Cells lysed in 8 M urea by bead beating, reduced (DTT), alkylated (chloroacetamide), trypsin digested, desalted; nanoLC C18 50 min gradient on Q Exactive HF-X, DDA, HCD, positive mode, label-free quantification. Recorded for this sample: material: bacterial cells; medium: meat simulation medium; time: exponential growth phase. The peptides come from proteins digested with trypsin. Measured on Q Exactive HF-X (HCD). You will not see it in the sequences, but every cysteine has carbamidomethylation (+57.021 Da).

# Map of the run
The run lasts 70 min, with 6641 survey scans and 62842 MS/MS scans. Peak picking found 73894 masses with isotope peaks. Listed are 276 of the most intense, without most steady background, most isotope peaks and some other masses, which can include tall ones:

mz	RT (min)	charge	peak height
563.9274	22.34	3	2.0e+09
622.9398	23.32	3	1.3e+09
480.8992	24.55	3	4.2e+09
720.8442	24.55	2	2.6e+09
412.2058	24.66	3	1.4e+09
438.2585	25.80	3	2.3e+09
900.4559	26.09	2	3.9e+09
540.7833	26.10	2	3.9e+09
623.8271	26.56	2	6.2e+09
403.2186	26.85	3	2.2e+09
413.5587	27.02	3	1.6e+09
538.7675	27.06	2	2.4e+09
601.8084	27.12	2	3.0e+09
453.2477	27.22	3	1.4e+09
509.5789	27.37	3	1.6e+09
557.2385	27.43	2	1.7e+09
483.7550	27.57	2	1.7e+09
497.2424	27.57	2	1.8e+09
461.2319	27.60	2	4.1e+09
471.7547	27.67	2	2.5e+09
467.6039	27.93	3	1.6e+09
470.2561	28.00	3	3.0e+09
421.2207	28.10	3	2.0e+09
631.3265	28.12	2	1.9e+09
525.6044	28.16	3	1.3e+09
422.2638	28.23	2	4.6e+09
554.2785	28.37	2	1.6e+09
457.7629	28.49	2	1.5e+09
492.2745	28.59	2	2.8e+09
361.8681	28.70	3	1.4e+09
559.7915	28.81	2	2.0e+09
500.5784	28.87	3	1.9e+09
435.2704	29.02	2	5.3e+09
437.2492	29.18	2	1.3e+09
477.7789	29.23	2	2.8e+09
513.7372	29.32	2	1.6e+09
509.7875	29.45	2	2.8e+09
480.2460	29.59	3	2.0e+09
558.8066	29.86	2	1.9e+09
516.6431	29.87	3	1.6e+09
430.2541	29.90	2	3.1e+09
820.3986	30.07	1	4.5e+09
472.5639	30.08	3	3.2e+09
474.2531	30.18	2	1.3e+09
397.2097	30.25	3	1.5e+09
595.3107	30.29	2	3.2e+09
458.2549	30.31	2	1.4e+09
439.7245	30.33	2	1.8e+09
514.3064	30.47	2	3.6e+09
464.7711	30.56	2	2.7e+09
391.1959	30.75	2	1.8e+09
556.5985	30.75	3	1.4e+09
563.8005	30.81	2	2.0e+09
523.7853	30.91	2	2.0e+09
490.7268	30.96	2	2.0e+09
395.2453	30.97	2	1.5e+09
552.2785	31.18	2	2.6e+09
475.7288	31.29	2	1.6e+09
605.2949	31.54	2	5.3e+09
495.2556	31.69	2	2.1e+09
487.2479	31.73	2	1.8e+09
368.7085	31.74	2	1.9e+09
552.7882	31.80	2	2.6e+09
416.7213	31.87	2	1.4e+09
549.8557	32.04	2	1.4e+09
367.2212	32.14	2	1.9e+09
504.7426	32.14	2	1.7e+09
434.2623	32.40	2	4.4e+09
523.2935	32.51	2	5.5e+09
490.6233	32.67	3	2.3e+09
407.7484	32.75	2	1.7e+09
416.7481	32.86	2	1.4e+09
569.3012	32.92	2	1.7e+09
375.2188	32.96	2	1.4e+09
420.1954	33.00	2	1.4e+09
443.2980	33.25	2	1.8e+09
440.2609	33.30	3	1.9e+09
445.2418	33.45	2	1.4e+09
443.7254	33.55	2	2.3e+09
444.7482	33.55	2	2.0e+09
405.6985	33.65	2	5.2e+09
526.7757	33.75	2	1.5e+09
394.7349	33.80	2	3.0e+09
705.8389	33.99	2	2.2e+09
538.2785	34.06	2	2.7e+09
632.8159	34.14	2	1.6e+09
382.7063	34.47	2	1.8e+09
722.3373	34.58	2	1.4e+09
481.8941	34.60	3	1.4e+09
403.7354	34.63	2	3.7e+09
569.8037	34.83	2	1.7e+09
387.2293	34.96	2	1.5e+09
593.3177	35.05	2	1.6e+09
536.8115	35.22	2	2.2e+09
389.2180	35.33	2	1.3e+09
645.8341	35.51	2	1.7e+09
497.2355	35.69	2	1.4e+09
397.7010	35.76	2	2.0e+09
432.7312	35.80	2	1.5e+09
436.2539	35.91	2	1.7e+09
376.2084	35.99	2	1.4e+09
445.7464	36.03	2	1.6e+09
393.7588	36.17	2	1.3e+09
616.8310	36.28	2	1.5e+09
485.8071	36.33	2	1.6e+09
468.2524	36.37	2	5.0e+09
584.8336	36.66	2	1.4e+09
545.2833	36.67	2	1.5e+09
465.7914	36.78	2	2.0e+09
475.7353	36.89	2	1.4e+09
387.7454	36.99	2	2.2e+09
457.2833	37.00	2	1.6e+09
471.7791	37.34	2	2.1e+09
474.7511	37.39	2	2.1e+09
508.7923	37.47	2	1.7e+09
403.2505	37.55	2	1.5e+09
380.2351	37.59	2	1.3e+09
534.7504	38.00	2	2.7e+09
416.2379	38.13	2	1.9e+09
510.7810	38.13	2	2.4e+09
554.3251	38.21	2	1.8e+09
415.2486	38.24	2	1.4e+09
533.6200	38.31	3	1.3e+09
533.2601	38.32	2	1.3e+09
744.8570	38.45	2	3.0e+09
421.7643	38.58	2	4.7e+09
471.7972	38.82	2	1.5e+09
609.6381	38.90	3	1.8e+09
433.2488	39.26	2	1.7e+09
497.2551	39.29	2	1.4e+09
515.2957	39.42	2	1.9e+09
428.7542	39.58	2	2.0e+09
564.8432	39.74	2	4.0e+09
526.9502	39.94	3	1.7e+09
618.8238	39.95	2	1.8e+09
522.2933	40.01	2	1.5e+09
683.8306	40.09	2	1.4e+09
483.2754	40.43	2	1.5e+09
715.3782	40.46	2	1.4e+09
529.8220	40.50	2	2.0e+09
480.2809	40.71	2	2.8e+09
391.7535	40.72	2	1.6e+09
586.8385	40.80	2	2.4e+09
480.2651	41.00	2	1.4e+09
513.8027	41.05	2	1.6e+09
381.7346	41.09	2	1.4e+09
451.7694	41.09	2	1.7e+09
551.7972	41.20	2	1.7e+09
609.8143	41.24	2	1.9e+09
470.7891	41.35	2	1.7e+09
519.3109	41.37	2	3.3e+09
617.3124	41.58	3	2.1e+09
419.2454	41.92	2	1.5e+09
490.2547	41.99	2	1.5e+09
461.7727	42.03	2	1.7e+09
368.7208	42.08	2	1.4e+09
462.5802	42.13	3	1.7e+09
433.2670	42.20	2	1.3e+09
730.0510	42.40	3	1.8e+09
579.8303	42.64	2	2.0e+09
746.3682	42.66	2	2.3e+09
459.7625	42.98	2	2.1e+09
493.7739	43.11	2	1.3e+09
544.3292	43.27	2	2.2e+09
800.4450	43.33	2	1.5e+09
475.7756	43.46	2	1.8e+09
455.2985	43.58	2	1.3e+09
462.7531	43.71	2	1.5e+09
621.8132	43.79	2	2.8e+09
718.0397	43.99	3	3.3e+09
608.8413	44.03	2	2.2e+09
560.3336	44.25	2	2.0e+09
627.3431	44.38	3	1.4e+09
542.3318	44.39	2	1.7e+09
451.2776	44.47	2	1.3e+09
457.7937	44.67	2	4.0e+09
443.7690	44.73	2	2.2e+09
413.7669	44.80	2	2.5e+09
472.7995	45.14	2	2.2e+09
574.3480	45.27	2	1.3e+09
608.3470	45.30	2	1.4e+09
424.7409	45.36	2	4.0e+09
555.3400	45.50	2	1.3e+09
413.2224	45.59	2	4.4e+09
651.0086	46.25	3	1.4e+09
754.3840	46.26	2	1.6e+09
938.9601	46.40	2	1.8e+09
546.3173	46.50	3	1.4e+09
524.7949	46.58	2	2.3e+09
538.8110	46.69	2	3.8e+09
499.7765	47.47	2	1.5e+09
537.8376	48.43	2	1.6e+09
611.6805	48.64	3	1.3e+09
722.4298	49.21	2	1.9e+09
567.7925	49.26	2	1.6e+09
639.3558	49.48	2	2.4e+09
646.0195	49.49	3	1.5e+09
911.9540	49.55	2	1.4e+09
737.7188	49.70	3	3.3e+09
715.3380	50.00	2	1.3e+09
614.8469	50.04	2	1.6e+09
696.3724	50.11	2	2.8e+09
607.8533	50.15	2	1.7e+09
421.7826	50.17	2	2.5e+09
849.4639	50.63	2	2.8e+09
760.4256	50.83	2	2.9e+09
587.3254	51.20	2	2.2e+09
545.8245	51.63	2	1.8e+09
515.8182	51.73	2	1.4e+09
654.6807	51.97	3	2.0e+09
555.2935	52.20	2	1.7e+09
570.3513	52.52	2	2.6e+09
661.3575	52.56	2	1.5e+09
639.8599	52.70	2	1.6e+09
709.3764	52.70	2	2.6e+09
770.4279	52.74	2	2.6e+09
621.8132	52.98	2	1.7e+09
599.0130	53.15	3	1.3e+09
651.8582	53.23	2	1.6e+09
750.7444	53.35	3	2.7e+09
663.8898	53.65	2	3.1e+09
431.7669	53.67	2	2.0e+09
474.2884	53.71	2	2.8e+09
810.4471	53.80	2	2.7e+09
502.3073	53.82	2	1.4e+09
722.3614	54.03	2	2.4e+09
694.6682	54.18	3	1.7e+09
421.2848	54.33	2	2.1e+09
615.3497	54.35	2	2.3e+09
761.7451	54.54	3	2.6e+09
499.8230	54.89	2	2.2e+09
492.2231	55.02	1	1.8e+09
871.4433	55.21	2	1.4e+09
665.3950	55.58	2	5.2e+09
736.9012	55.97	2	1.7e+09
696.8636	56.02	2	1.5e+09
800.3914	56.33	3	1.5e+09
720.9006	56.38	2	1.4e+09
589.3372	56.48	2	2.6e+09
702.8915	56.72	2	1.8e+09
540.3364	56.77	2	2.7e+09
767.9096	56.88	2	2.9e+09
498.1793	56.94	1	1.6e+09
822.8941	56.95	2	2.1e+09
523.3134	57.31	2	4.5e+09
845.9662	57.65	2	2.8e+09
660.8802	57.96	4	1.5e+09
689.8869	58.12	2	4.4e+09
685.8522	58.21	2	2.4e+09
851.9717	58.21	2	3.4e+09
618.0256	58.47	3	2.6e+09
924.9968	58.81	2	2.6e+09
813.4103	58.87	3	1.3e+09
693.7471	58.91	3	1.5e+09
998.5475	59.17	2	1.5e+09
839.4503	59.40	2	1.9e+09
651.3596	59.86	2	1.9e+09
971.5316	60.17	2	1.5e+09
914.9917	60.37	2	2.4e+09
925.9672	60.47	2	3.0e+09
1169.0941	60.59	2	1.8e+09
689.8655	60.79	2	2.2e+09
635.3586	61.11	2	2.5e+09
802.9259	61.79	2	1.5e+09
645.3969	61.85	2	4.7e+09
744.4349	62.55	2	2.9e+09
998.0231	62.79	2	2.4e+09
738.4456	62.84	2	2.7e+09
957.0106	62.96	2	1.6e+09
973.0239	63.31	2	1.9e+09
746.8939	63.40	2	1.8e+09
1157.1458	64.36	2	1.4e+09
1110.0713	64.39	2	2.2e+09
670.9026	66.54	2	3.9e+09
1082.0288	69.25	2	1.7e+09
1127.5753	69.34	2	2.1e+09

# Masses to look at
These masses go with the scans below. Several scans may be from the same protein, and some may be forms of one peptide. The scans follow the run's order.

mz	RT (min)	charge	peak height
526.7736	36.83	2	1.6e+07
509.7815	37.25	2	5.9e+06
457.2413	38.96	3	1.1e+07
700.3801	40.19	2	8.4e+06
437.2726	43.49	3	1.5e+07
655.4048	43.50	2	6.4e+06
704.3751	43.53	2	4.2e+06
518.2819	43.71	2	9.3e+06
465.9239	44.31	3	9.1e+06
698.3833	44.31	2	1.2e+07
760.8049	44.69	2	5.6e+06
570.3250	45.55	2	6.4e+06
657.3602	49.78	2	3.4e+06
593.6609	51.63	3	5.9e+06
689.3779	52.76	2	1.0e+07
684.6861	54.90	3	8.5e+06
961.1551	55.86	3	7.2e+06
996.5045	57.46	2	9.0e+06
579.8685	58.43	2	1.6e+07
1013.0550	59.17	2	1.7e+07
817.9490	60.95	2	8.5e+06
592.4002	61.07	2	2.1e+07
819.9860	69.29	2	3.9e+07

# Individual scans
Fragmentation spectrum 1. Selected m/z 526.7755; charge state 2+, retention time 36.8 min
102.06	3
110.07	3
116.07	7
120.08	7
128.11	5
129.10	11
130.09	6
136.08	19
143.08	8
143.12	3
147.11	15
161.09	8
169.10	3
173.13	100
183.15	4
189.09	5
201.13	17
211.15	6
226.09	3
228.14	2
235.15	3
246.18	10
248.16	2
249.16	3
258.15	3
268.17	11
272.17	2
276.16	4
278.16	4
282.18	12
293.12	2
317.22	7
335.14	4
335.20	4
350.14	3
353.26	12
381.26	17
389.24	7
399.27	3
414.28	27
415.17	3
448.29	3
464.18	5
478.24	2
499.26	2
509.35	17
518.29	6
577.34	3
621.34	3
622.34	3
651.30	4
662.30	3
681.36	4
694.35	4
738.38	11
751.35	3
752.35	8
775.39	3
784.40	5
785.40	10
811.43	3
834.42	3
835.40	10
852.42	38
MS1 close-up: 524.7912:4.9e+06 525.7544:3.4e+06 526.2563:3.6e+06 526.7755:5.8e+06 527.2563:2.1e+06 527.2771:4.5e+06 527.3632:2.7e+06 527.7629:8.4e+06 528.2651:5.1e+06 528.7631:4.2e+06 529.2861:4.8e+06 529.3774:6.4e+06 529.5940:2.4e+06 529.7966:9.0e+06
Candidates, best first:
1. SINGYELEK (0.99)
Protein: Heat-inducible transcription repressor HrcA (hrcA, A0AAW9K404)
Explained peaks: imm. E 102.06, y1-H2O 129.10, y1-NH3 130.09, imm. Y 136.08, y1 147.11, a2 173.13, b2 201.13, internal IN 228.14, y2-H2O 258.15, y2 276.16, internal YE 293.12, internal NGY 335.14, internal GYE 350.14, y3 389.24, internal NGYE 464.18, y4 518.29, y5 681.36, y6 738.38, y7-NH3 835.40, y7 852.42

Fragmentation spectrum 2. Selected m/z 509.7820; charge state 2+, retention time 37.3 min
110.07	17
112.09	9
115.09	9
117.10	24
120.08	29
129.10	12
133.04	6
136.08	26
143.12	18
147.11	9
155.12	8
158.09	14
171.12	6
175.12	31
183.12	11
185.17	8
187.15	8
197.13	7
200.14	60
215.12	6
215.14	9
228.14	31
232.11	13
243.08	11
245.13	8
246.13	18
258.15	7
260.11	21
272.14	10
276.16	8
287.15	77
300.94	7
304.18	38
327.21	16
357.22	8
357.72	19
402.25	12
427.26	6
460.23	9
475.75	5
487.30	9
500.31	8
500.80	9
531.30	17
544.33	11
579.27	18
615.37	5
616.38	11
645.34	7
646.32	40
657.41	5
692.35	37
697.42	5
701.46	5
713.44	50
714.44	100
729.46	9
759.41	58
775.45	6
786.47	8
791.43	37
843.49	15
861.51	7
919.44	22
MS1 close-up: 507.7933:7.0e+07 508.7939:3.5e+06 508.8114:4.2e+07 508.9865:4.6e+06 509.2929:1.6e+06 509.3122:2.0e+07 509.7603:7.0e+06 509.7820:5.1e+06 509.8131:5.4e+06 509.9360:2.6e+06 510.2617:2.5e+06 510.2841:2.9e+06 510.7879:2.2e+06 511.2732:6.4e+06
Candidates, best first:
1. NLVLSTDEK (0.99)
Protein: SNF2 helicase associated domain-containing protein (RAK27_05720, A0AAW9JRB4)
Explained peaks: y1-H2O 129.10, y1 147.11, a2 200.14, b2 228.14, y2-H2O 258.15, y2 276.16, b3 327.21, y5 579.27, y6 692.35, y7 791.43

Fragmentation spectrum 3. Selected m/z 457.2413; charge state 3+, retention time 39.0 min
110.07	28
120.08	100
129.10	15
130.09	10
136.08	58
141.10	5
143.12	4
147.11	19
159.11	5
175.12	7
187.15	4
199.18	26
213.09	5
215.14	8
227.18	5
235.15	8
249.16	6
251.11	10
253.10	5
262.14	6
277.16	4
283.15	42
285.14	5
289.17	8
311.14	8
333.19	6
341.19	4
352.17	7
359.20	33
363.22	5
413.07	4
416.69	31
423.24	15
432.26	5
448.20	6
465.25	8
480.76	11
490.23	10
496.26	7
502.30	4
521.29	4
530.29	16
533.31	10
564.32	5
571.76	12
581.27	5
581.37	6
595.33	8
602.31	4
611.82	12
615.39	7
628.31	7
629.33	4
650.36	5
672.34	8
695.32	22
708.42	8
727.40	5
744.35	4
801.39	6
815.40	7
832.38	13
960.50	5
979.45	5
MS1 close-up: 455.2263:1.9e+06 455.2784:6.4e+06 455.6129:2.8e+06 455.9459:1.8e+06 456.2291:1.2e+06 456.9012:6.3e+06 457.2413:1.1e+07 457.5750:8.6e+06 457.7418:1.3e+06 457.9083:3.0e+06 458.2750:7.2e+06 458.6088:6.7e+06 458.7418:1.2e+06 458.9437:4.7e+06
Candidates, best first:
1. FYVDHLVHPDK (0.99)
Protein: Heat-inducible transcription repressor HrcA (hrcA, A0AAW9K404)
Explained peaks: imm. H 110.07, imm. F 120.08, y1-H2O 129.10, y1-NH3 130.09, imm. Y 136.08, y1 147.11, internal PD 213.09, internal DH 253.10, y2 262.14, a2 283.15, y5-H2O++ 289.17, b2 311.14, y3-H2O 341.19, internal VDH 352.17, y3 359.20, y7++ 423.24, internal VDHL 465.25, y8++ 480.76, y4 496.26, y9-H2O++ 521.29, y9++ 530.29, y5 595.33, y10++ 611.82, y6 708.42, y8 960.50
Apparently also in the isolation window: IIYFHNYENR, 3+, precursor 456.90. Ions: y1 175.12, b2 227.18, y4 581.27, y5 695.32, y6 832.38, y7 979.45

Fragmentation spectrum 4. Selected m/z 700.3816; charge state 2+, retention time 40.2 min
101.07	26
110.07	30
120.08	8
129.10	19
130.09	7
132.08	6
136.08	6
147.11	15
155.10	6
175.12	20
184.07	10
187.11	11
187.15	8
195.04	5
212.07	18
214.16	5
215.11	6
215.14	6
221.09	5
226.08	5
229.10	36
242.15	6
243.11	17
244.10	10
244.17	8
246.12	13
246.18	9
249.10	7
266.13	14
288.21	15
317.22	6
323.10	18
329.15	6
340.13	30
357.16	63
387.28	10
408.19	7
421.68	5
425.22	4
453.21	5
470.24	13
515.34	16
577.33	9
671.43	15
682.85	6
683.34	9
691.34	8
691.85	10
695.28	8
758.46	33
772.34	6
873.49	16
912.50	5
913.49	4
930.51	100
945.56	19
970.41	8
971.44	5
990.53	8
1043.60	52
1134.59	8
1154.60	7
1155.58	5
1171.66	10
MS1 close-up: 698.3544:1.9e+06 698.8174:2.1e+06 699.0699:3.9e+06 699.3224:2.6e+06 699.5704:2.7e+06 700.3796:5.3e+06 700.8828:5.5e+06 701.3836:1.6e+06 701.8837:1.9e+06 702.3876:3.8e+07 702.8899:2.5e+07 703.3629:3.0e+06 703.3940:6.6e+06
Candidates, best first:
1. NNQLGDSGVQVIR (0.90)
Protein: SNF2 helicase associated domain-containing protein (RAK27_05720, A0AAW9JRB4)
Explained peaks: imm. Q 101.07, y1 175.12, b2-NH3 212.07, internal QL-CO 214.16, b2 229.10, internal QL 242.15, internal NQ 243.11, y2 288.21, b3-NH3 340.13, b3 357.16, y3 387.28, b4-NH3 453.21, b4 470.24, y4 515.34, y11-H2O++ 577.33, y6 671.43, y7 758.46, y8 873.49, y9-H2O 912.50, y9-NH3 913.49, y9 930.51, y10 1043.60, y11 1171.66

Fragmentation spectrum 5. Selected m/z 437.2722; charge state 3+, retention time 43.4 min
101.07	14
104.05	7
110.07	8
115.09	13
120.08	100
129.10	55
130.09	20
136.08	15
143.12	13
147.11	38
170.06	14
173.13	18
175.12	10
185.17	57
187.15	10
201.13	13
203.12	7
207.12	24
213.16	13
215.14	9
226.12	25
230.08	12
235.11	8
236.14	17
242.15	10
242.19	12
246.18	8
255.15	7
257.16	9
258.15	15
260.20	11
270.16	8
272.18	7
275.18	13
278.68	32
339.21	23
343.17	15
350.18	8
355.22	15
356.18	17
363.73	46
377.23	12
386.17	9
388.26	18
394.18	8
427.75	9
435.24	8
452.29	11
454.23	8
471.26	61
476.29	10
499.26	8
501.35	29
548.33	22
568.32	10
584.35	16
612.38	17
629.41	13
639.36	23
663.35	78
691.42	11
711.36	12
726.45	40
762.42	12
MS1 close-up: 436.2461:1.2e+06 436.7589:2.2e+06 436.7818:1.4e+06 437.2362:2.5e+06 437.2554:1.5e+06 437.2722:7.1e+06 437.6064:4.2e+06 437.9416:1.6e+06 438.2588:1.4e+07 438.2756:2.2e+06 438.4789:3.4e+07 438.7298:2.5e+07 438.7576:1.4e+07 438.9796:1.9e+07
Candidates, best first:
1. LKNDIPQLLQK (0.99)
Protein: Heat-inducible transcription repressor HrcA (hrcA, A0AAW9K404)
Explained peaks: imm. Q 101.07, y1-H2O 129.10, y1-NH3 130.09, y1 147.11, b4++ 236.14, b2 242.19, y2-H2O 257.16, y2-NH3 258.15, y2 275.18, b3-NH3 339.21, internal NDI 343.17, y6-NH3++ 355.22, y6++ 363.73, y3 388.26, internal IPQL 452.29, b4-NH3 454.23, b4 471.26, y4 501.35, b5 584.35, y5-NH3 612.38, y5 629.41

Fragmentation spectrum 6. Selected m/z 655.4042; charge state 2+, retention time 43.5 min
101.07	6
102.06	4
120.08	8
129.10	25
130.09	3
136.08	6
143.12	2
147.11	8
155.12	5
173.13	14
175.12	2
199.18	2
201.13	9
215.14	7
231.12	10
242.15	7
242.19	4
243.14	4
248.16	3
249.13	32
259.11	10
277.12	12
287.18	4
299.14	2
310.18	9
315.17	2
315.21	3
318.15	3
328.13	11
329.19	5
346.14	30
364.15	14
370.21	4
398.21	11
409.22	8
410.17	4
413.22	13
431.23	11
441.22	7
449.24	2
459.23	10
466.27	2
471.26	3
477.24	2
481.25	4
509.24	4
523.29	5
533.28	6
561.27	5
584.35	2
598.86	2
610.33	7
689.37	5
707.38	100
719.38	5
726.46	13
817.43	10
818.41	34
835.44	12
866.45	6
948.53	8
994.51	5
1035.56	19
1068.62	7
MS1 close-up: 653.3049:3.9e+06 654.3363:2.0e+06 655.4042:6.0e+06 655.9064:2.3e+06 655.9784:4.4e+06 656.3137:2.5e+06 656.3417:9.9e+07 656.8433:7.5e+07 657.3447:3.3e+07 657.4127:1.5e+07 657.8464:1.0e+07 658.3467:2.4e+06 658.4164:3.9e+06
The same neutral mass as scan 5, in a different charge state and at about the same time. Recurring here: scan 5's b2, b4, b5 and y1.
Candidates, best first:
1. LKNDIPQLLQK (0.90)
Protein: Heat-inducible transcription repressor HrcA (hrcA, A0AAW9K404)
Explained peaks: imm. Q 101.07, y1-H2O 129.10, y1-NH3 130.09, y1 147.11, b2 242.19, y5++ 315.21, b4 471.26, b5 584.35, y10++ 598.86, y6 726.46, y9 1068.62
Apparently also in the isolation window: EFSIQPSGGVYK, 2+, precursor 656.34. Ions: b2 277.12, y2 310.18, b3 364.15, y4 466.27, b4 477.24, y5 523.29, y6 610.33, y7 707.38, y8 835.44, y9 948.53, y10 1035.56

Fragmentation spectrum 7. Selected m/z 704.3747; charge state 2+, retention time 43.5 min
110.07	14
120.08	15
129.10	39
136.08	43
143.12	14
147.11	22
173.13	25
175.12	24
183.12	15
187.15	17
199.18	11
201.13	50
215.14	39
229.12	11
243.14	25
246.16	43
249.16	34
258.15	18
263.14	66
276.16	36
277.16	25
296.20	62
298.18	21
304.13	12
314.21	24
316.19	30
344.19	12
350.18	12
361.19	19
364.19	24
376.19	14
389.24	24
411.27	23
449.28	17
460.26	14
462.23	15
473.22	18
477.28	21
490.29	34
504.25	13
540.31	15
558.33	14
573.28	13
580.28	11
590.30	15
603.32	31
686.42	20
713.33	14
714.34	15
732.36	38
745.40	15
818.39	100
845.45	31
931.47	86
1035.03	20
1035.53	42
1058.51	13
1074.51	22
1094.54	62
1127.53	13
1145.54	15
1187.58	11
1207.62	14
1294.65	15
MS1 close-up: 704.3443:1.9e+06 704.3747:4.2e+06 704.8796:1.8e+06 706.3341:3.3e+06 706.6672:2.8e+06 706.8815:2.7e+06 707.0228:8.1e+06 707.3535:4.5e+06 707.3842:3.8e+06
Candidates, best first:
1. ISLYINNQTDAR (0.99)
Protein: SNF2 helicase associated domain-containing protein (RAK27_05720, A0AAW9JRB4)
Explained peaks: imm. Y 136.08, a2 173.13, y1 175.12, b2-H2O 183.12, b2 201.13, y2 246.16, b3-H2O 296.20, b3 314.21, y3 361.19, internal SLY 364.19, a4 449.28, y4 462.23, b4 477.28, y5 590.30, y7 818.39, y8 931.47, y9 1094.54, y10 1207.62, y11 1294.65

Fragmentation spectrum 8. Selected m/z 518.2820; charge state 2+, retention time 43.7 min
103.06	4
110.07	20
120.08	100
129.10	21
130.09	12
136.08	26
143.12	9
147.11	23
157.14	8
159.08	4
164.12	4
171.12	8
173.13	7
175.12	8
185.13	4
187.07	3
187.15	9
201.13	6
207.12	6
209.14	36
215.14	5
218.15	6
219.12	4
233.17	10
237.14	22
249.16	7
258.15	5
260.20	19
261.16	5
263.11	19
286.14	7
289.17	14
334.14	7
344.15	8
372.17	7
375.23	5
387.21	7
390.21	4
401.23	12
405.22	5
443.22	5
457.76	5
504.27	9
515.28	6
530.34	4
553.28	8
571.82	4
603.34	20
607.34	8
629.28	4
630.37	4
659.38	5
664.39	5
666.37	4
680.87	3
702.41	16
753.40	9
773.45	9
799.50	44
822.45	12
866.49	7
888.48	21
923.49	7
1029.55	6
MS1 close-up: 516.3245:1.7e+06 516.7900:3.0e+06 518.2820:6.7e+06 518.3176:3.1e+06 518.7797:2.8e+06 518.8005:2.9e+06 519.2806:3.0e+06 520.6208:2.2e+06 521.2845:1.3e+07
Candidates, best first:
1. AYHWFIAK (0.95)
Protein: SNF2 helicase associated domain-containing protein (RAK27_05720, A0AAW9JRB4)
Explained peaks: imm. H 110.07, imm. F 120.08, y1-H2O 129.10, y1-NH3 130.09, imm. Y 136.08, y1 147.11, y2-NH3 201.13, a2 207.12, y2 218.15, b3 372.17, y6++ 401.23, y5 664.39
Apparently also in the isolation window: ITYEIIER, 2+, precursor 518.79. Ions: y1 175.12, b2 215.14, y4 530.34, y5 659.38, y6 822.45, y7 923.49

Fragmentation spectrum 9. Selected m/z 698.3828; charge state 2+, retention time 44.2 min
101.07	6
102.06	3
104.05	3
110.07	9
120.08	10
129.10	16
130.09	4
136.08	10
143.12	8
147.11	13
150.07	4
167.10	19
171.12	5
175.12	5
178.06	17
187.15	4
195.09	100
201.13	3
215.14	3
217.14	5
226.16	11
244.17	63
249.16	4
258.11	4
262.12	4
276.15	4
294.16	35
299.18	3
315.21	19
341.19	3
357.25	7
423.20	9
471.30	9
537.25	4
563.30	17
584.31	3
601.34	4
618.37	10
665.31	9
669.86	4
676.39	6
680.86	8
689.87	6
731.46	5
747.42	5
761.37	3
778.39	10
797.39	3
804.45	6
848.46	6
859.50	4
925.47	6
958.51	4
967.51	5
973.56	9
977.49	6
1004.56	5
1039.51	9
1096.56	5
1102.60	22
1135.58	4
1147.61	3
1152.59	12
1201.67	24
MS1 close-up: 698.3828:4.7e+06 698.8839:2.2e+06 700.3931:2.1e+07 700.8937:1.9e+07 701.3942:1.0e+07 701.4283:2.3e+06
Candidates, best first:
1. GHVENQIFNLPK (0.99)
Protein: Heat-inducible transcription repressor HrcA (hrcA, A0AAW9K404)
Explained peaks: imm. Q 101.07, imm. E 102.06, imm. H 110.07, imm. F 120.08, y1-H2O 129.10, y1-NH3 130.09, y1 147.11, a2 167.10, b2 195.09, y2-H2O 226.16, y2 244.17, internal FN 262.12, b3-H2O 276.15, b3 294.16, y3 357.25, b4 423.20, y4 471.30, b5 537.25, y10++ 601.34, y5 618.37, b6 665.31, y11++ 669.86, p-NH3++ 689.87, b7-NH3 761.37, b7 778.39, b8 925.47, y8 973.56, b9 1039.51, y9 1102.60, b10-NH3 1135.58, b10 1152.59, y10 1201.67

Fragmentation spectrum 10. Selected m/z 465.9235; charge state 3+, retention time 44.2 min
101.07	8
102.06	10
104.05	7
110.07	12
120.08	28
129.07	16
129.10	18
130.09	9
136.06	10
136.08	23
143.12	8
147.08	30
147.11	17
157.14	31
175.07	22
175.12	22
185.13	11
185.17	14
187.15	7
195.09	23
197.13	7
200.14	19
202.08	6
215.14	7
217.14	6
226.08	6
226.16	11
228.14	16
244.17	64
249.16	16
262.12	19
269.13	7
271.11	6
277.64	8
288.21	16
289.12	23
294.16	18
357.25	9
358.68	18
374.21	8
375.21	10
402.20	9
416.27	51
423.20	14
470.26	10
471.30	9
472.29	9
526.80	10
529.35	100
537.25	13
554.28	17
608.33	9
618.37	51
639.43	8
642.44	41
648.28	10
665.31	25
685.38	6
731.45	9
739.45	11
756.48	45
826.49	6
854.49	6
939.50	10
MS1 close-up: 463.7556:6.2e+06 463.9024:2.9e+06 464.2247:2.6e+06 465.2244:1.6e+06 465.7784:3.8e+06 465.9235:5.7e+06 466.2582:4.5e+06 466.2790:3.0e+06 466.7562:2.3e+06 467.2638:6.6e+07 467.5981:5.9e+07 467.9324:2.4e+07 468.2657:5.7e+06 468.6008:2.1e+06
Same neutral mass as scan 9, at another charge and at about the same time. Shared peaks include scan 9's b4, b5, b6, y1, y2, y3, y4 and y5.
Candidates, best first:
1. GHVENQIFNLPK (0.99)
Protein: Heat-inducible transcription repressor HrcA (hrcA, A0AAW9K404)
Explained peaks: imm. Q 101.07, imm. E 102.06, imm. H 110.07, imm. F 120.08, y1-H2O 129.10, y1-NH3 130.09, y1 147.11, b2 195.09, y2-H2O 226.16, y2 244.17, b5++ 269.13, b3 294.16, y3 357.25, internal IFN 375.21, b4 423.20, y4 471.30, b5 537.25, y5 618.37, b6-NH3 648.28, b6 665.31, y6 731.45

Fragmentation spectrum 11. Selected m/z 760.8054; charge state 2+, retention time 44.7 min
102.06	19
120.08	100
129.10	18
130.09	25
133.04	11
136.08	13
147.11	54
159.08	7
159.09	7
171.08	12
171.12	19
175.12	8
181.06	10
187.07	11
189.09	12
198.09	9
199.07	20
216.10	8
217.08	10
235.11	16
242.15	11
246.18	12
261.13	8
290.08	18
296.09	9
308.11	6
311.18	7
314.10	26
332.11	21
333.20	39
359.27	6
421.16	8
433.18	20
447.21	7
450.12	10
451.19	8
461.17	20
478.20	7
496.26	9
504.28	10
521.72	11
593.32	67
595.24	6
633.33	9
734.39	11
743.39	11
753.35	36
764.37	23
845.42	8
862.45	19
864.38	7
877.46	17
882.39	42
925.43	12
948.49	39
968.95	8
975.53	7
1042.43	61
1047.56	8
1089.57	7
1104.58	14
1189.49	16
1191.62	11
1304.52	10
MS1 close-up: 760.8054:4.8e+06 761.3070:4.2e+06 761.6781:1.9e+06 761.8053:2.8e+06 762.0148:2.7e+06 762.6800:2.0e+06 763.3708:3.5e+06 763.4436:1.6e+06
Candidates, best first:
1. ESDFCECPYWK (0.99)
Protein: SNF2 helicase associated domain-containing protein (RAK27_05720, A0AAW9JRB4)
Explained peaks: a1 102.06, imm. F 120.08, y1-H2O 129.10, y1-NH3 130.09, imm. C(cam) 133.04, imm. Y 136.08, y1 147.11, imm. W 159.09, a2 189.09, b2-H2O 199.07, b2 217.08, internal PY 261.13, internal CE 290.08, internal FC 308.11, b3-H2O 314.10, b3 332.11, y2 333.20, internal CPY 421.16, internal PYW 447.21, internal CEC 450.12, b4-H2O 461.17, y3 496.26, y7++ 521.72, y4 593.32, y5 753.35, y6-H2O 864.38, y6 882.39, y7 1042.43, y8 1189.49, y9 1304.52
Apparently also in the isolation window: LGASSGVAIMEGQTAK, 2+, precursor 760.40. Ions: b2 171.12, b3 242.15, y5 504.28, y6 633.33, y7 764.37, y8 877.46, y9 948.49, y10 1047.56, y11 1104.58, y12 1191.62

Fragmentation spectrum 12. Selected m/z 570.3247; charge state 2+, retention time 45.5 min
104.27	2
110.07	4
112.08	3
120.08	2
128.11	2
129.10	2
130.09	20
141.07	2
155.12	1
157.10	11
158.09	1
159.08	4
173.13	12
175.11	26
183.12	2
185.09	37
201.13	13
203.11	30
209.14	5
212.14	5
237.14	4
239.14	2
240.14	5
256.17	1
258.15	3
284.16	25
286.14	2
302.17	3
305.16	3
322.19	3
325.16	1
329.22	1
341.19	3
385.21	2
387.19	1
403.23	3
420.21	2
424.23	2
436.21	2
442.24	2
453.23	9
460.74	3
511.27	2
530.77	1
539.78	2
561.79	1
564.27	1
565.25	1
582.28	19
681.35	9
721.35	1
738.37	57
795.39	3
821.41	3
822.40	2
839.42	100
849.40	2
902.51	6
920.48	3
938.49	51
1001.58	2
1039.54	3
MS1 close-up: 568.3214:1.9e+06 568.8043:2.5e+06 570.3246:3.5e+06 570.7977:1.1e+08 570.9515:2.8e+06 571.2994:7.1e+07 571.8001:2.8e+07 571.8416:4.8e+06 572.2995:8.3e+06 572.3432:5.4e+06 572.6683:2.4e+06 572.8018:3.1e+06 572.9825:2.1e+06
Candidates, best first: no confident match

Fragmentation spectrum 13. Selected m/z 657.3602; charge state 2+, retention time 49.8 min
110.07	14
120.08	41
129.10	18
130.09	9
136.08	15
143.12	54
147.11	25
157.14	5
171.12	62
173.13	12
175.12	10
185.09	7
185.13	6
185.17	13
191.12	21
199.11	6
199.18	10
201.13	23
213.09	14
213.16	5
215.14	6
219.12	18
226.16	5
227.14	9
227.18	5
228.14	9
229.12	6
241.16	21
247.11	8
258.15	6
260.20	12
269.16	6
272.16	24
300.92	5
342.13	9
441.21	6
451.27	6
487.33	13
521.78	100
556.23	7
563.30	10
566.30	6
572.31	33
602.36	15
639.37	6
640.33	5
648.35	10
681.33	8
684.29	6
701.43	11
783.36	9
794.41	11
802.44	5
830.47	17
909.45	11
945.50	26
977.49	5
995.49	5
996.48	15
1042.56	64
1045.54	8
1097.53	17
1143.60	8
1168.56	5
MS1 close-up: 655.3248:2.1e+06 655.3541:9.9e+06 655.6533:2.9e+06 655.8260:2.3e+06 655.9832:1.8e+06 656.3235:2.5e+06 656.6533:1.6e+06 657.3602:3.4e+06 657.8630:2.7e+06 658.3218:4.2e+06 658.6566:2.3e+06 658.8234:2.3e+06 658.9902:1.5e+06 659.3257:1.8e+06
Candidates, best first:
1. GITPDEVDQVLK (0.99)
Protein: SNF2 helicase associated domain-containing protein (RAK27_05720, A0AAW9JRB4)
Explained peaks: y1-H2O 129.10, y1-NH3 130.09, a2 143.12, y1 147.11, b2 171.12, internal PD-CO 185.09, internal VL-CO 185.17, internal TP 199.11, internal EV-CO 201.13, internal PD 213.09, internal VL 213.16, internal IT 215.14, internal QV 228.14, internal EV 229.12, y2 260.20, b3 272.16, internal PDE 342.13, internal PDEV 441.21, y4 487.33, y9++ 521.78, internal PDEVD 556.23, y10-H2O++ 563.30, y10++ 572.31, y5 602.36, p-H2O++ 648.35, y6 701.43, y7 830.47, y8 945.50, y9 1042.56, y10 1143.60

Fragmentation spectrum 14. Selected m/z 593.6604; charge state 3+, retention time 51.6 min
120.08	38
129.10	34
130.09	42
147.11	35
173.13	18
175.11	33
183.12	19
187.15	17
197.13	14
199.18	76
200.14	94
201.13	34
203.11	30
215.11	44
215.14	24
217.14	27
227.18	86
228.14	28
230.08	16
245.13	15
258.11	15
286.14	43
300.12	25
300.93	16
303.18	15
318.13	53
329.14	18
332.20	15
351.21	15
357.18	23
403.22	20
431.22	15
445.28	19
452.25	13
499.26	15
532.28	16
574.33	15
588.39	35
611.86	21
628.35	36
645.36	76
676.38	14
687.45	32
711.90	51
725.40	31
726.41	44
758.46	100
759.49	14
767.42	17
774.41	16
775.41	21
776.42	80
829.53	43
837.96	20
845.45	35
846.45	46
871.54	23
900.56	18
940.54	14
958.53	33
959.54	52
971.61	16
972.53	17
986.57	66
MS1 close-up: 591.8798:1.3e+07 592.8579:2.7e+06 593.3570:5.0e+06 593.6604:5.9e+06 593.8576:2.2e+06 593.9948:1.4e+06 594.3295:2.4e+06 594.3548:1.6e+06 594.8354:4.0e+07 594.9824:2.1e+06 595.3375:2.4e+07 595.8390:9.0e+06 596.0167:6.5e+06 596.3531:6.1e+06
Candidates, best first:
1. NLEAELRPYQITGFK (0.99)
Protein: SNF2 helicase associated domain-containing protein (RAK27_05720, A0AAW9JRB4)
Explained peaks: imm. F 120.08, y1-H2O 129.10, y1-NH3 130.09, y1 147.11, a2 200.14, b2 228.14, y3 351.21, b3 357.18, y4 452.25, y10++ 611.86, y11++ 676.38, y12++ 711.90, y13-H2O++ 767.42, y13++ 776.42

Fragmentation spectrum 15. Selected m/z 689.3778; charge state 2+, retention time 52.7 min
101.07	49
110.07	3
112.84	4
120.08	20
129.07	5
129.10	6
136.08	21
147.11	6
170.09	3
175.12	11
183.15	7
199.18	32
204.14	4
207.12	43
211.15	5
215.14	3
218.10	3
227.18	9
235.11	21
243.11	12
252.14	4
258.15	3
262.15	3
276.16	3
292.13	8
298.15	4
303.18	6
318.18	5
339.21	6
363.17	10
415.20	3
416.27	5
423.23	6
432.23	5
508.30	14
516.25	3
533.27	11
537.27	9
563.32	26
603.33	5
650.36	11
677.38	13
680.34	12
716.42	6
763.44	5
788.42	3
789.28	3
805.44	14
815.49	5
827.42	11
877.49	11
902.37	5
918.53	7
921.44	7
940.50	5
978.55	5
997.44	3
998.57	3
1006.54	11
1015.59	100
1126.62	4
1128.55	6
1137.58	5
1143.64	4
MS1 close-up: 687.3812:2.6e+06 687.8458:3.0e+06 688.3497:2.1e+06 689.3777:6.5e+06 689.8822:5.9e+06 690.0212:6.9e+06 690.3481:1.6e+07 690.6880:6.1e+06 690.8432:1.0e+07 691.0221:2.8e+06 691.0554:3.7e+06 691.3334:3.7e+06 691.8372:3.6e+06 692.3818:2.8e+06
Candidates, best first:
1. AYQPLQNFLQR (0.99)
Protein: SNF2 helicase associated domain-containing protein (RAK27_05720, A0AAW9JRB4)
Explained peaks: imm. Q 101.07, imm. F 120.08, imm. Y 136.08, y1 175.12, a2 207.12, b2 235.11, y2 303.18, internal QPL 339.21, b3 363.17, y3 416.27, y8++ 508.30, y5 677.38, y6-NH3 788.42, y6 805.44, y7 918.53, y8-NH3 998.57, y8 1015.59, y9-NH3 1126.62, y9 1143.64
Apparently also in the isolation window: GANMENILNFEK, 2+, precursor 690.35. Ions: b2 129.07, y1 147.11, b3 243.11, y2 276.16, y3 423.23, y4 537.27, y5 650.36, y6 763.44, y7 877.49, y8 1006.54, y9 1137.58

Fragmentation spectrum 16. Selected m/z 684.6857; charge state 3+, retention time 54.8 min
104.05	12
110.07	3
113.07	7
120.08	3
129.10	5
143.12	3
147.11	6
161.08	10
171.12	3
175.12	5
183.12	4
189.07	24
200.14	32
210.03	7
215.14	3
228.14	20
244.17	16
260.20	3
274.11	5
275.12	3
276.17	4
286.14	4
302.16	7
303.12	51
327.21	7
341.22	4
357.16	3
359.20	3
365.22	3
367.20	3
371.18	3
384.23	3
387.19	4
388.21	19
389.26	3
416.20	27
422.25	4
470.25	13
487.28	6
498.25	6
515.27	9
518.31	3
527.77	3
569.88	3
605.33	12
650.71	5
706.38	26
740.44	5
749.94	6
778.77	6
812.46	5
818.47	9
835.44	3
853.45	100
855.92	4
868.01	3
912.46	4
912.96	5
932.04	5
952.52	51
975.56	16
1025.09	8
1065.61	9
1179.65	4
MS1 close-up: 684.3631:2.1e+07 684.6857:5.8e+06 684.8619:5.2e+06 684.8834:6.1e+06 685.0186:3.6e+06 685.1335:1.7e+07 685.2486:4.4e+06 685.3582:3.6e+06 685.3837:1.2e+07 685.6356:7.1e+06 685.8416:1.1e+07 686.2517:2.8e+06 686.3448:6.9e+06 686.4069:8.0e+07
Candidates, best first:
1. NLIEDLNDPAHFEAEVPK as its M+1 isotope (0.40)
2. none of these (0.60)
Protein: SNF2 helicase associated domain-containing protein (RAK27_05720, A0AAW9JRB4), if the peptide is right
Explained peaks: imm. H 110.07, imm. F 120.08, y1-H2O 129.10, y1 147.11, a2 200.14, b2 228.14, y2 244.17, b3 341.22, y15++ 855.92, y16++ 912.46, y16++ M+1 912.96

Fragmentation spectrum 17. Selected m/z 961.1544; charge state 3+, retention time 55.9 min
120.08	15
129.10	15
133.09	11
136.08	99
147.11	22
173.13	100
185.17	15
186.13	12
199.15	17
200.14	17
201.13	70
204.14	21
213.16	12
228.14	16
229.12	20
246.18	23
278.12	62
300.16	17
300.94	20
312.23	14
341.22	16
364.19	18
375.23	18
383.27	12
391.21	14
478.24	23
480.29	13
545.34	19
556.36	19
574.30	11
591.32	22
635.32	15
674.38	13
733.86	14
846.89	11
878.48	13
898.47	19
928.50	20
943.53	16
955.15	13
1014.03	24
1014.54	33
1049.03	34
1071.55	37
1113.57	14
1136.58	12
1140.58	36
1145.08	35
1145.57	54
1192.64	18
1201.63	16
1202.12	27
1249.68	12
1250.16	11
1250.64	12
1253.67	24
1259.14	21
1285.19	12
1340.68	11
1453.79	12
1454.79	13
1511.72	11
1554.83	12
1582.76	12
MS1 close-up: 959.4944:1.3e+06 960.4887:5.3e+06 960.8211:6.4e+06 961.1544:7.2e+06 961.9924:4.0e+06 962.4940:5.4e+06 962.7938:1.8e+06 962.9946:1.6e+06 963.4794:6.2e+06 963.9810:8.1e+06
Candidates, best first:
1. SIYNLM[+15.9949]DGNTSLTSLINQSHEGIEVK as its M+2 isotope (0.98)
Protein: Heat-inducible transcription repressor HrcA (hrcA, A0AAW9K404)
Explained peaks: y1-H2O 129.10, imm. Y 136.08, y1 147.11, a2 173.13, internal NL-CO 200.14, b2 201.13, internal NL 228.14, internal EV 229.12, y2 246.18, internal YN 278.12, internal EGI 300.16, internal LIN 341.22, b3 364.19, y3 375.23, internal IYN 391.21, b4 478.24, y5 545.34, b5-NH3 574.30, b5 591.32, y6 674.38, y8 898.47, y17++ 928.50, y19++ 1014.03, y19++ M+1 1014.54, y20++ 1071.55, y10 1140.58, y21++ 1145.08, y21++ M+1 1145.57, y11 1253.67, y13 1453.79, y13 M+1 1454.79, y14 1554.83

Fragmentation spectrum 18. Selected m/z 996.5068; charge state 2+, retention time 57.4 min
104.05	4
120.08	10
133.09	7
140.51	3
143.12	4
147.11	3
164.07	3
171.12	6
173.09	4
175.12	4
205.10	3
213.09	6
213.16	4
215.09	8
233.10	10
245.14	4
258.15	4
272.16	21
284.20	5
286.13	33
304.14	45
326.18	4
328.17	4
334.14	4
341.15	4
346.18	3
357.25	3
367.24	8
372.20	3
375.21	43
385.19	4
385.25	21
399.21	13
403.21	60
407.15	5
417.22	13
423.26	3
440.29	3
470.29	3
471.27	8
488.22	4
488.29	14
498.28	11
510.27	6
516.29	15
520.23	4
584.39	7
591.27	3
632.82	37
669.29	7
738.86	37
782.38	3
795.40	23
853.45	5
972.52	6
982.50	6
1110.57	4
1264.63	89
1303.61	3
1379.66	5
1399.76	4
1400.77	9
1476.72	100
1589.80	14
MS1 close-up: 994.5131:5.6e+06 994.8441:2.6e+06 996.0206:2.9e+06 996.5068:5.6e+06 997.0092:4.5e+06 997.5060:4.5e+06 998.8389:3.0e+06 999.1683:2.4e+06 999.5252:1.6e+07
Candidates, best first:
1. MTAVLPDPGQELTESFTR (0.99)
Protein: SNF2 helicase associated domain-containing protein (RAK27_05720, A0AAW9JRB4)
Explained peaks: imm. M 104.05, imm. F 120.08, internal AV-CO 143.12, internal AV 171.12, internal TA 173.09, y1 175.12, a2 205.10, internal PD 213.09, internal VL 213.16, b2-H2O 215.09, b2 233.10, internal TAV 272.16, internal AVL 284.20, b3-H2O 286.13, b3 304.14, internal LPD 326.18, a4 375.21, b4-H2O 385.19, internal TAVL 385.25, b4 403.21, a5 488.29, b5-H2O 498.28, y4 510.27, b5 516.29, y11++ 632.82, y13++ 738.86, y14++ 795.40, y7 853.45, y8 982.50, y11 1264.63, y12 1379.66, y13 1476.72, y14 1589.80

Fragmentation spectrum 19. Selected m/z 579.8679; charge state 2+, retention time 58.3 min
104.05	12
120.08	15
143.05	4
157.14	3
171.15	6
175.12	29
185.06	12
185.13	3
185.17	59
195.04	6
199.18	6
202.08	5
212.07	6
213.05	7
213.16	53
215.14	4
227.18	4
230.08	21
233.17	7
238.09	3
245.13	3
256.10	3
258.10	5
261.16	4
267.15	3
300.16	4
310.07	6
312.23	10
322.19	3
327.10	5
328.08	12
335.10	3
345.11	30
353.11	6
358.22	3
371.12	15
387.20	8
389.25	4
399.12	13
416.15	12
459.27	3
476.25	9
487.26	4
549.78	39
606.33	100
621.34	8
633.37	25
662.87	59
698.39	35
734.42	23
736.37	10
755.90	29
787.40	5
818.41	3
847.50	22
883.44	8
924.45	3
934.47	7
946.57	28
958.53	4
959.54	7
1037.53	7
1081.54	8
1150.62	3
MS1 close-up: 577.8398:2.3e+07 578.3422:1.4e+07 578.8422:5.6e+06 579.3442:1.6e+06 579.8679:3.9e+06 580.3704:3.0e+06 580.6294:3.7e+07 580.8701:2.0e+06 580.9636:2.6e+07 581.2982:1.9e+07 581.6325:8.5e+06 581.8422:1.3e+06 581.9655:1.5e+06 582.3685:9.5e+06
Candidates, best first:
1. VLVITPFLEK (0.99)
Protein: SNF2 helicase associated domain-containing protein (RAK27_05720, A0AAW9JRB4)
Explained peaks: imm. F 120.08, a2 185.17, b2 213.16, b3 312.23, internal PFL 358.22, y3 389.25, internal ITPF 459.27, internal PFLE 487.26, y5 633.37, y6 734.42, y7 847.50, y8 946.57

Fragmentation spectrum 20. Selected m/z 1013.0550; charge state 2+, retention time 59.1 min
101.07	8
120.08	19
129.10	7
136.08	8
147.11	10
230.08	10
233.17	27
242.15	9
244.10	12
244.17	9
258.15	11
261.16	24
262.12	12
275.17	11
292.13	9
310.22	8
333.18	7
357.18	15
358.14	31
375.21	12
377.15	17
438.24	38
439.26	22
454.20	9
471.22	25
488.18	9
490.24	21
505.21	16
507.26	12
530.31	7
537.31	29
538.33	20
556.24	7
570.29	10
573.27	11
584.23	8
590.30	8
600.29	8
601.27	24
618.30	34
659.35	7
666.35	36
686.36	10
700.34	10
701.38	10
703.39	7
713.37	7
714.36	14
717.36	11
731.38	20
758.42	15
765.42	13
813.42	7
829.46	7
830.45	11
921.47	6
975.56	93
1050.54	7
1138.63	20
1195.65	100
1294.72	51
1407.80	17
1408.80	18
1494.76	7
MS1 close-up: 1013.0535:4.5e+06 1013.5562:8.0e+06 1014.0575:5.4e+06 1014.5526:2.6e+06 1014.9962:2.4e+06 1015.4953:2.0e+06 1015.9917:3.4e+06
Candidates, best first:
1. IFNDQLVGYPLVEVYQK (0.99)
Protein: Heat-inducible transcription repressor HrcA (hrcA, A0AAW9K404)
Explained peaks: imm. Q 101.07, imm. F 120.08, y1-H2O 129.10, imm. Y 136.08, y1 147.11, internal ND 230.08, a2 233.17, internal QL 242.15, internal DQ 244.10, y2-NH3 258.15, b2 261.16, internal FN 262.12, y2 275.17, internal YQ 292.13, internal PLV 310.22, internal DQL 357.18, internal NDQ 358.14, b3 375.21, internal FND 377.15, y3 438.24, internal PLVE 439.26, internal NDQL 471.22, b4 490.24, internal FNDQ 505.21, y4 537.31, a5 590.30, b5-H2O 600.29, b5-NH3 601.27, b5 618.30, y5 666.35, a6 703.39, b6-H2O 713.37, b6-NH3 714.36, b6 731.38, y6 765.42, b7-NH3 813.42, b7 830.45, y8 975.56, b9 1050.54, y9 1138.63, y10 1195.65, y11 1294.72, y12 1407.80, y12 M+1 1408.80

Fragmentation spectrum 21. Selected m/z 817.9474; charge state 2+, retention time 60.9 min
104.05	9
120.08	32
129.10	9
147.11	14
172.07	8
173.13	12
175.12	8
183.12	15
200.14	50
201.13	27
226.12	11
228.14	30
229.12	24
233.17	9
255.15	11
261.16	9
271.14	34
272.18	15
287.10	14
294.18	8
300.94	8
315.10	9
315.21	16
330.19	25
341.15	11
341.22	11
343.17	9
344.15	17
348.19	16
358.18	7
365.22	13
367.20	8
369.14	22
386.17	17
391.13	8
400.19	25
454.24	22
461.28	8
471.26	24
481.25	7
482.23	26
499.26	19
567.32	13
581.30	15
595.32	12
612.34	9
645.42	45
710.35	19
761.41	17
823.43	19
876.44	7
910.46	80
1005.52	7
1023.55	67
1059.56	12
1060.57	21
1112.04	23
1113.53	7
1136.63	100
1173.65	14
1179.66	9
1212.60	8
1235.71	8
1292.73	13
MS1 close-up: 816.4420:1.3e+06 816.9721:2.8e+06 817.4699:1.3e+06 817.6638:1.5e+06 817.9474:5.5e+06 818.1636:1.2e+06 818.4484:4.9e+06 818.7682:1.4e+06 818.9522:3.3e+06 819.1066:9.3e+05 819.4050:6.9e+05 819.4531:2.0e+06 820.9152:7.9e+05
Candidates, best first:
1. LDNGVLLSLETDAFK (0.99)
Protein: SNF2 helicase associated domain-containing protein (RAK27_05720, A0AAW9JRB4)
Explained peaks: imm. F 120.08, y1-H2O 129.10, y1 147.11, internal NG 172.07, a2 201.13, b2 229.12, internal NGV 271.14, internal DNG 287.10, y2 294.18, b3 343.17, y3-NH3 348.19, y3 365.22, internal DNGV 386.17, b4 400.19, a5 471.26, b5-H2O 481.25, b5-NH3 482.23, b5 499.26, y5 581.30, b6-NH3 595.32, b6 612.34, y6 710.35, y14++ 761.41, y7 823.43, y8 910.46, y9 1023.55, y10 1136.63, y11 1235.71, y12 1292.73

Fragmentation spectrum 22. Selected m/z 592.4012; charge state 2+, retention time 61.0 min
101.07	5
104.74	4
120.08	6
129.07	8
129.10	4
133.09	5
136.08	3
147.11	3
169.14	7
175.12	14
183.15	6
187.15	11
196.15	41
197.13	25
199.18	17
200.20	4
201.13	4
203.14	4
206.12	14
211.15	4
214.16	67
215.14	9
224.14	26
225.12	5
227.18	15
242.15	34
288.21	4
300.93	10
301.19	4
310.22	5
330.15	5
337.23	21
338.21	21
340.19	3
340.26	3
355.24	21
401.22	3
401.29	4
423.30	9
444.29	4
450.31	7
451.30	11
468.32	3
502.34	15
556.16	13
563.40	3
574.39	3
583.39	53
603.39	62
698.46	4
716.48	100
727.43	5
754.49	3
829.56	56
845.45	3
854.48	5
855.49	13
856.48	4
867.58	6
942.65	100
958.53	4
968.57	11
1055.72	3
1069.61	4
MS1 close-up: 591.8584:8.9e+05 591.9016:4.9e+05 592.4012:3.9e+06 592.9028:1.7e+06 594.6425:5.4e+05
Candidates, best first:
1. QILILTTIIR (0.99)
Protein: Heat-inducible transcription repressor HrcA (hrcA, A0AAW9K404)
Explained peaks: a1 101.07, y1 175.12, internal LT-CO 187.15, internal LT-H2O 197.13, internal IL-CO 199.18, a2 214.16, internal LT 215.14, b2-H2O 224.14, b2-NH3 225.12, internal IL 227.18, b2 242.15, y2 288.21, b3-H2O 337.23, b3-NH3 338.21, internal ILI 340.26, b3 355.24, y3 401.29, b4-H2O 450.31, b4-NH3 451.30, b4 468.32, y4 502.34, b5-H2O 563.40, p-H2O++ 583.39, y5 603.39, y6-H2O 698.46, y6 716.48, y7 829.56, y8 942.65, y9 1055.72

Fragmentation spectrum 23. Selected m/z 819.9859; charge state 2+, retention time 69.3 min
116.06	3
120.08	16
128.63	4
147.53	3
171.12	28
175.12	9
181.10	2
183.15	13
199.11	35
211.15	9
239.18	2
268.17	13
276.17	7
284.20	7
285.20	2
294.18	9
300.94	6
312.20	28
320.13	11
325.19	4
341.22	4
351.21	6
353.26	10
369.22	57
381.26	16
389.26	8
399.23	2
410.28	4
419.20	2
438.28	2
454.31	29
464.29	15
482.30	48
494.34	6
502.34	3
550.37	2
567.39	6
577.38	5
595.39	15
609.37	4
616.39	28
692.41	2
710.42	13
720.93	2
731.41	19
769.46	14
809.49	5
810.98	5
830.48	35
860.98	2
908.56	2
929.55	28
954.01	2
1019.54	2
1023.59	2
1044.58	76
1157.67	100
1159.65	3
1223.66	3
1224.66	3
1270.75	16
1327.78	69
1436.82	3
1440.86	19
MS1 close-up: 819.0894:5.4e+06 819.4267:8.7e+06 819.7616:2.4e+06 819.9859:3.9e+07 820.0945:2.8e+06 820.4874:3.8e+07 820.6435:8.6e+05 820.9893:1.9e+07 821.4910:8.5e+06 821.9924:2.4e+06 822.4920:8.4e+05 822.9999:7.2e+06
Candidates, best first:
1. TPIGIIDVVDNIITR (0.99)
Protein: Heat-inducible transcription repressor HrcA (hrcA, A0AAW9K404)
Explained peaks: a2 171.12, y1 175.12, b2-H2O 181.10, internal PI-CO 183.15, b2 199.11, internal PI 211.15, internal PIG 268.17, y2 276.17, a3 284.20, b3-H2O 294.18, b3 312.20, a4 341.22, b4-H2O 351.21, b4 369.22, internal PIGI 381.26, y3 389.26, internal GIID 399.23, a5 454.31, b5-H2O 464.29, b5 482.30, internal PIGII 494.34, y4 502.34, a6 567.39, b6-H2O 577.38, b6 595.39, internal PIGIID 609.37, y5 616.39, b7-H2O 692.41, b7 710.42, y13++ 720.93, y6 731.41, y14++ 769.46, b8 809.49, p-H2O++ 810.98, y7 830.48, b9 908.56, y8 929.55, b10 1023.59, y9 1044.58, y10 1157.67, y11 1270.75, y12 1327.78, y13 1440.86

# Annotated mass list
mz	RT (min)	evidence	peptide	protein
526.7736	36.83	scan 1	SINGYELEK	hrcA
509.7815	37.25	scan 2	NLVLSTDEK	SNF2 helicase associated domain-containing protein (A0AAW9JRB4)
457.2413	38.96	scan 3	FYVDHLVHPDK	hrcA
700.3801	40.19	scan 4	NNQLGDSGVQVIR	SNF2 helicase associated domain-containing protein (A0AAW9JRB4)
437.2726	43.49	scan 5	LKNDIPQLLQK	hrcA
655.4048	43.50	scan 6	LKNDIPQLLQK	hrcA
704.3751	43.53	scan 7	ISLYINNQTDAR	SNF2 helicase associated domain-containing protein (A0AAW9JRB4)
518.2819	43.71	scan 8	AYHWFIAK	SNF2 helicase associated domain-containing protein (A0AAW9JRB4)
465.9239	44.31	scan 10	GHVENQIFNLPK	hrcA
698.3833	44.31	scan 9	GHVENQIFNLPK	hrcA
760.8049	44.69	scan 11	ESDFCECPYWK	SNF2 helicase associated domain-containing protein (A0AAW9JRB4)
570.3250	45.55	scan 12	no label	-
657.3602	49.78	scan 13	GITPDEVDQVLK	SNF2 helicase associated domain-containing protein (A0AAW9JRB4)
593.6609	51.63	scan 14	NLEAELRPYQITGFK	SNF2 helicase associated domain-containing protein (A0AAW9JRB4)
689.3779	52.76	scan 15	AYQPLQNFLQR	SNF2 helicase associated domain-containing protein (A0AAW9JRB4)
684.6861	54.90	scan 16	NLIEDLNDPAHFEAEVPK as its M+1 isotope (only a guess)	SNF2 helicase associated domain-containing protein (A0AAW9JRB4), if the peptide is right
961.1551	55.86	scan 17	SIYNLM[+15.9949]DGNTSLTSLINQSHEGIEVK as its M+2 isotope	hrcA
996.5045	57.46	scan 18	MTAVLPDPGQELTESFTR	SNF2 helicase associated domain-containing protein (A0AAW9JRB4)
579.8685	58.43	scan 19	VLVITPFLEK	SNF2 helicase associated domain-containing protein (A0AAW9JRB4)
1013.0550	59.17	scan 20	IFNDQLVGYPLVEVYQK	hrcA
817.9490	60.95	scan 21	LDNGVLLSLETDAFK	SNF2 helicase associated domain-containing protein (A0AAW9JRB4)
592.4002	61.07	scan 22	QILILTTIIR	hrcA
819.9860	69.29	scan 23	TPIGIIDVVDNIITR	hrcA

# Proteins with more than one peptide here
- Scans 1, 3, 5, 6, 9, 10, 17, 20, 22 and 23: 8 peptides of Heat-inducible transcription repressor HrcA (hrcA, A0AAW9K404). These scans cover residues 6-15, 73-83, 156-176, 180-207, 211-225 and 253-278 of its 345 residues.
- Scans 2, 4, 7, 8, 11, 13, 14, 15, 18, 19 and 21: 11 peptides of SNF2 helicase associated domain-containing protein (RAK27_05720, A0AAW9JRB4). These scans cover residues 22-31, 54-64, 96-113, 290-301, 304-311, 324-334, 402-423, 511-522, 533-547 and 615-629 of its 1075 residues. Scan 16 may belong here too.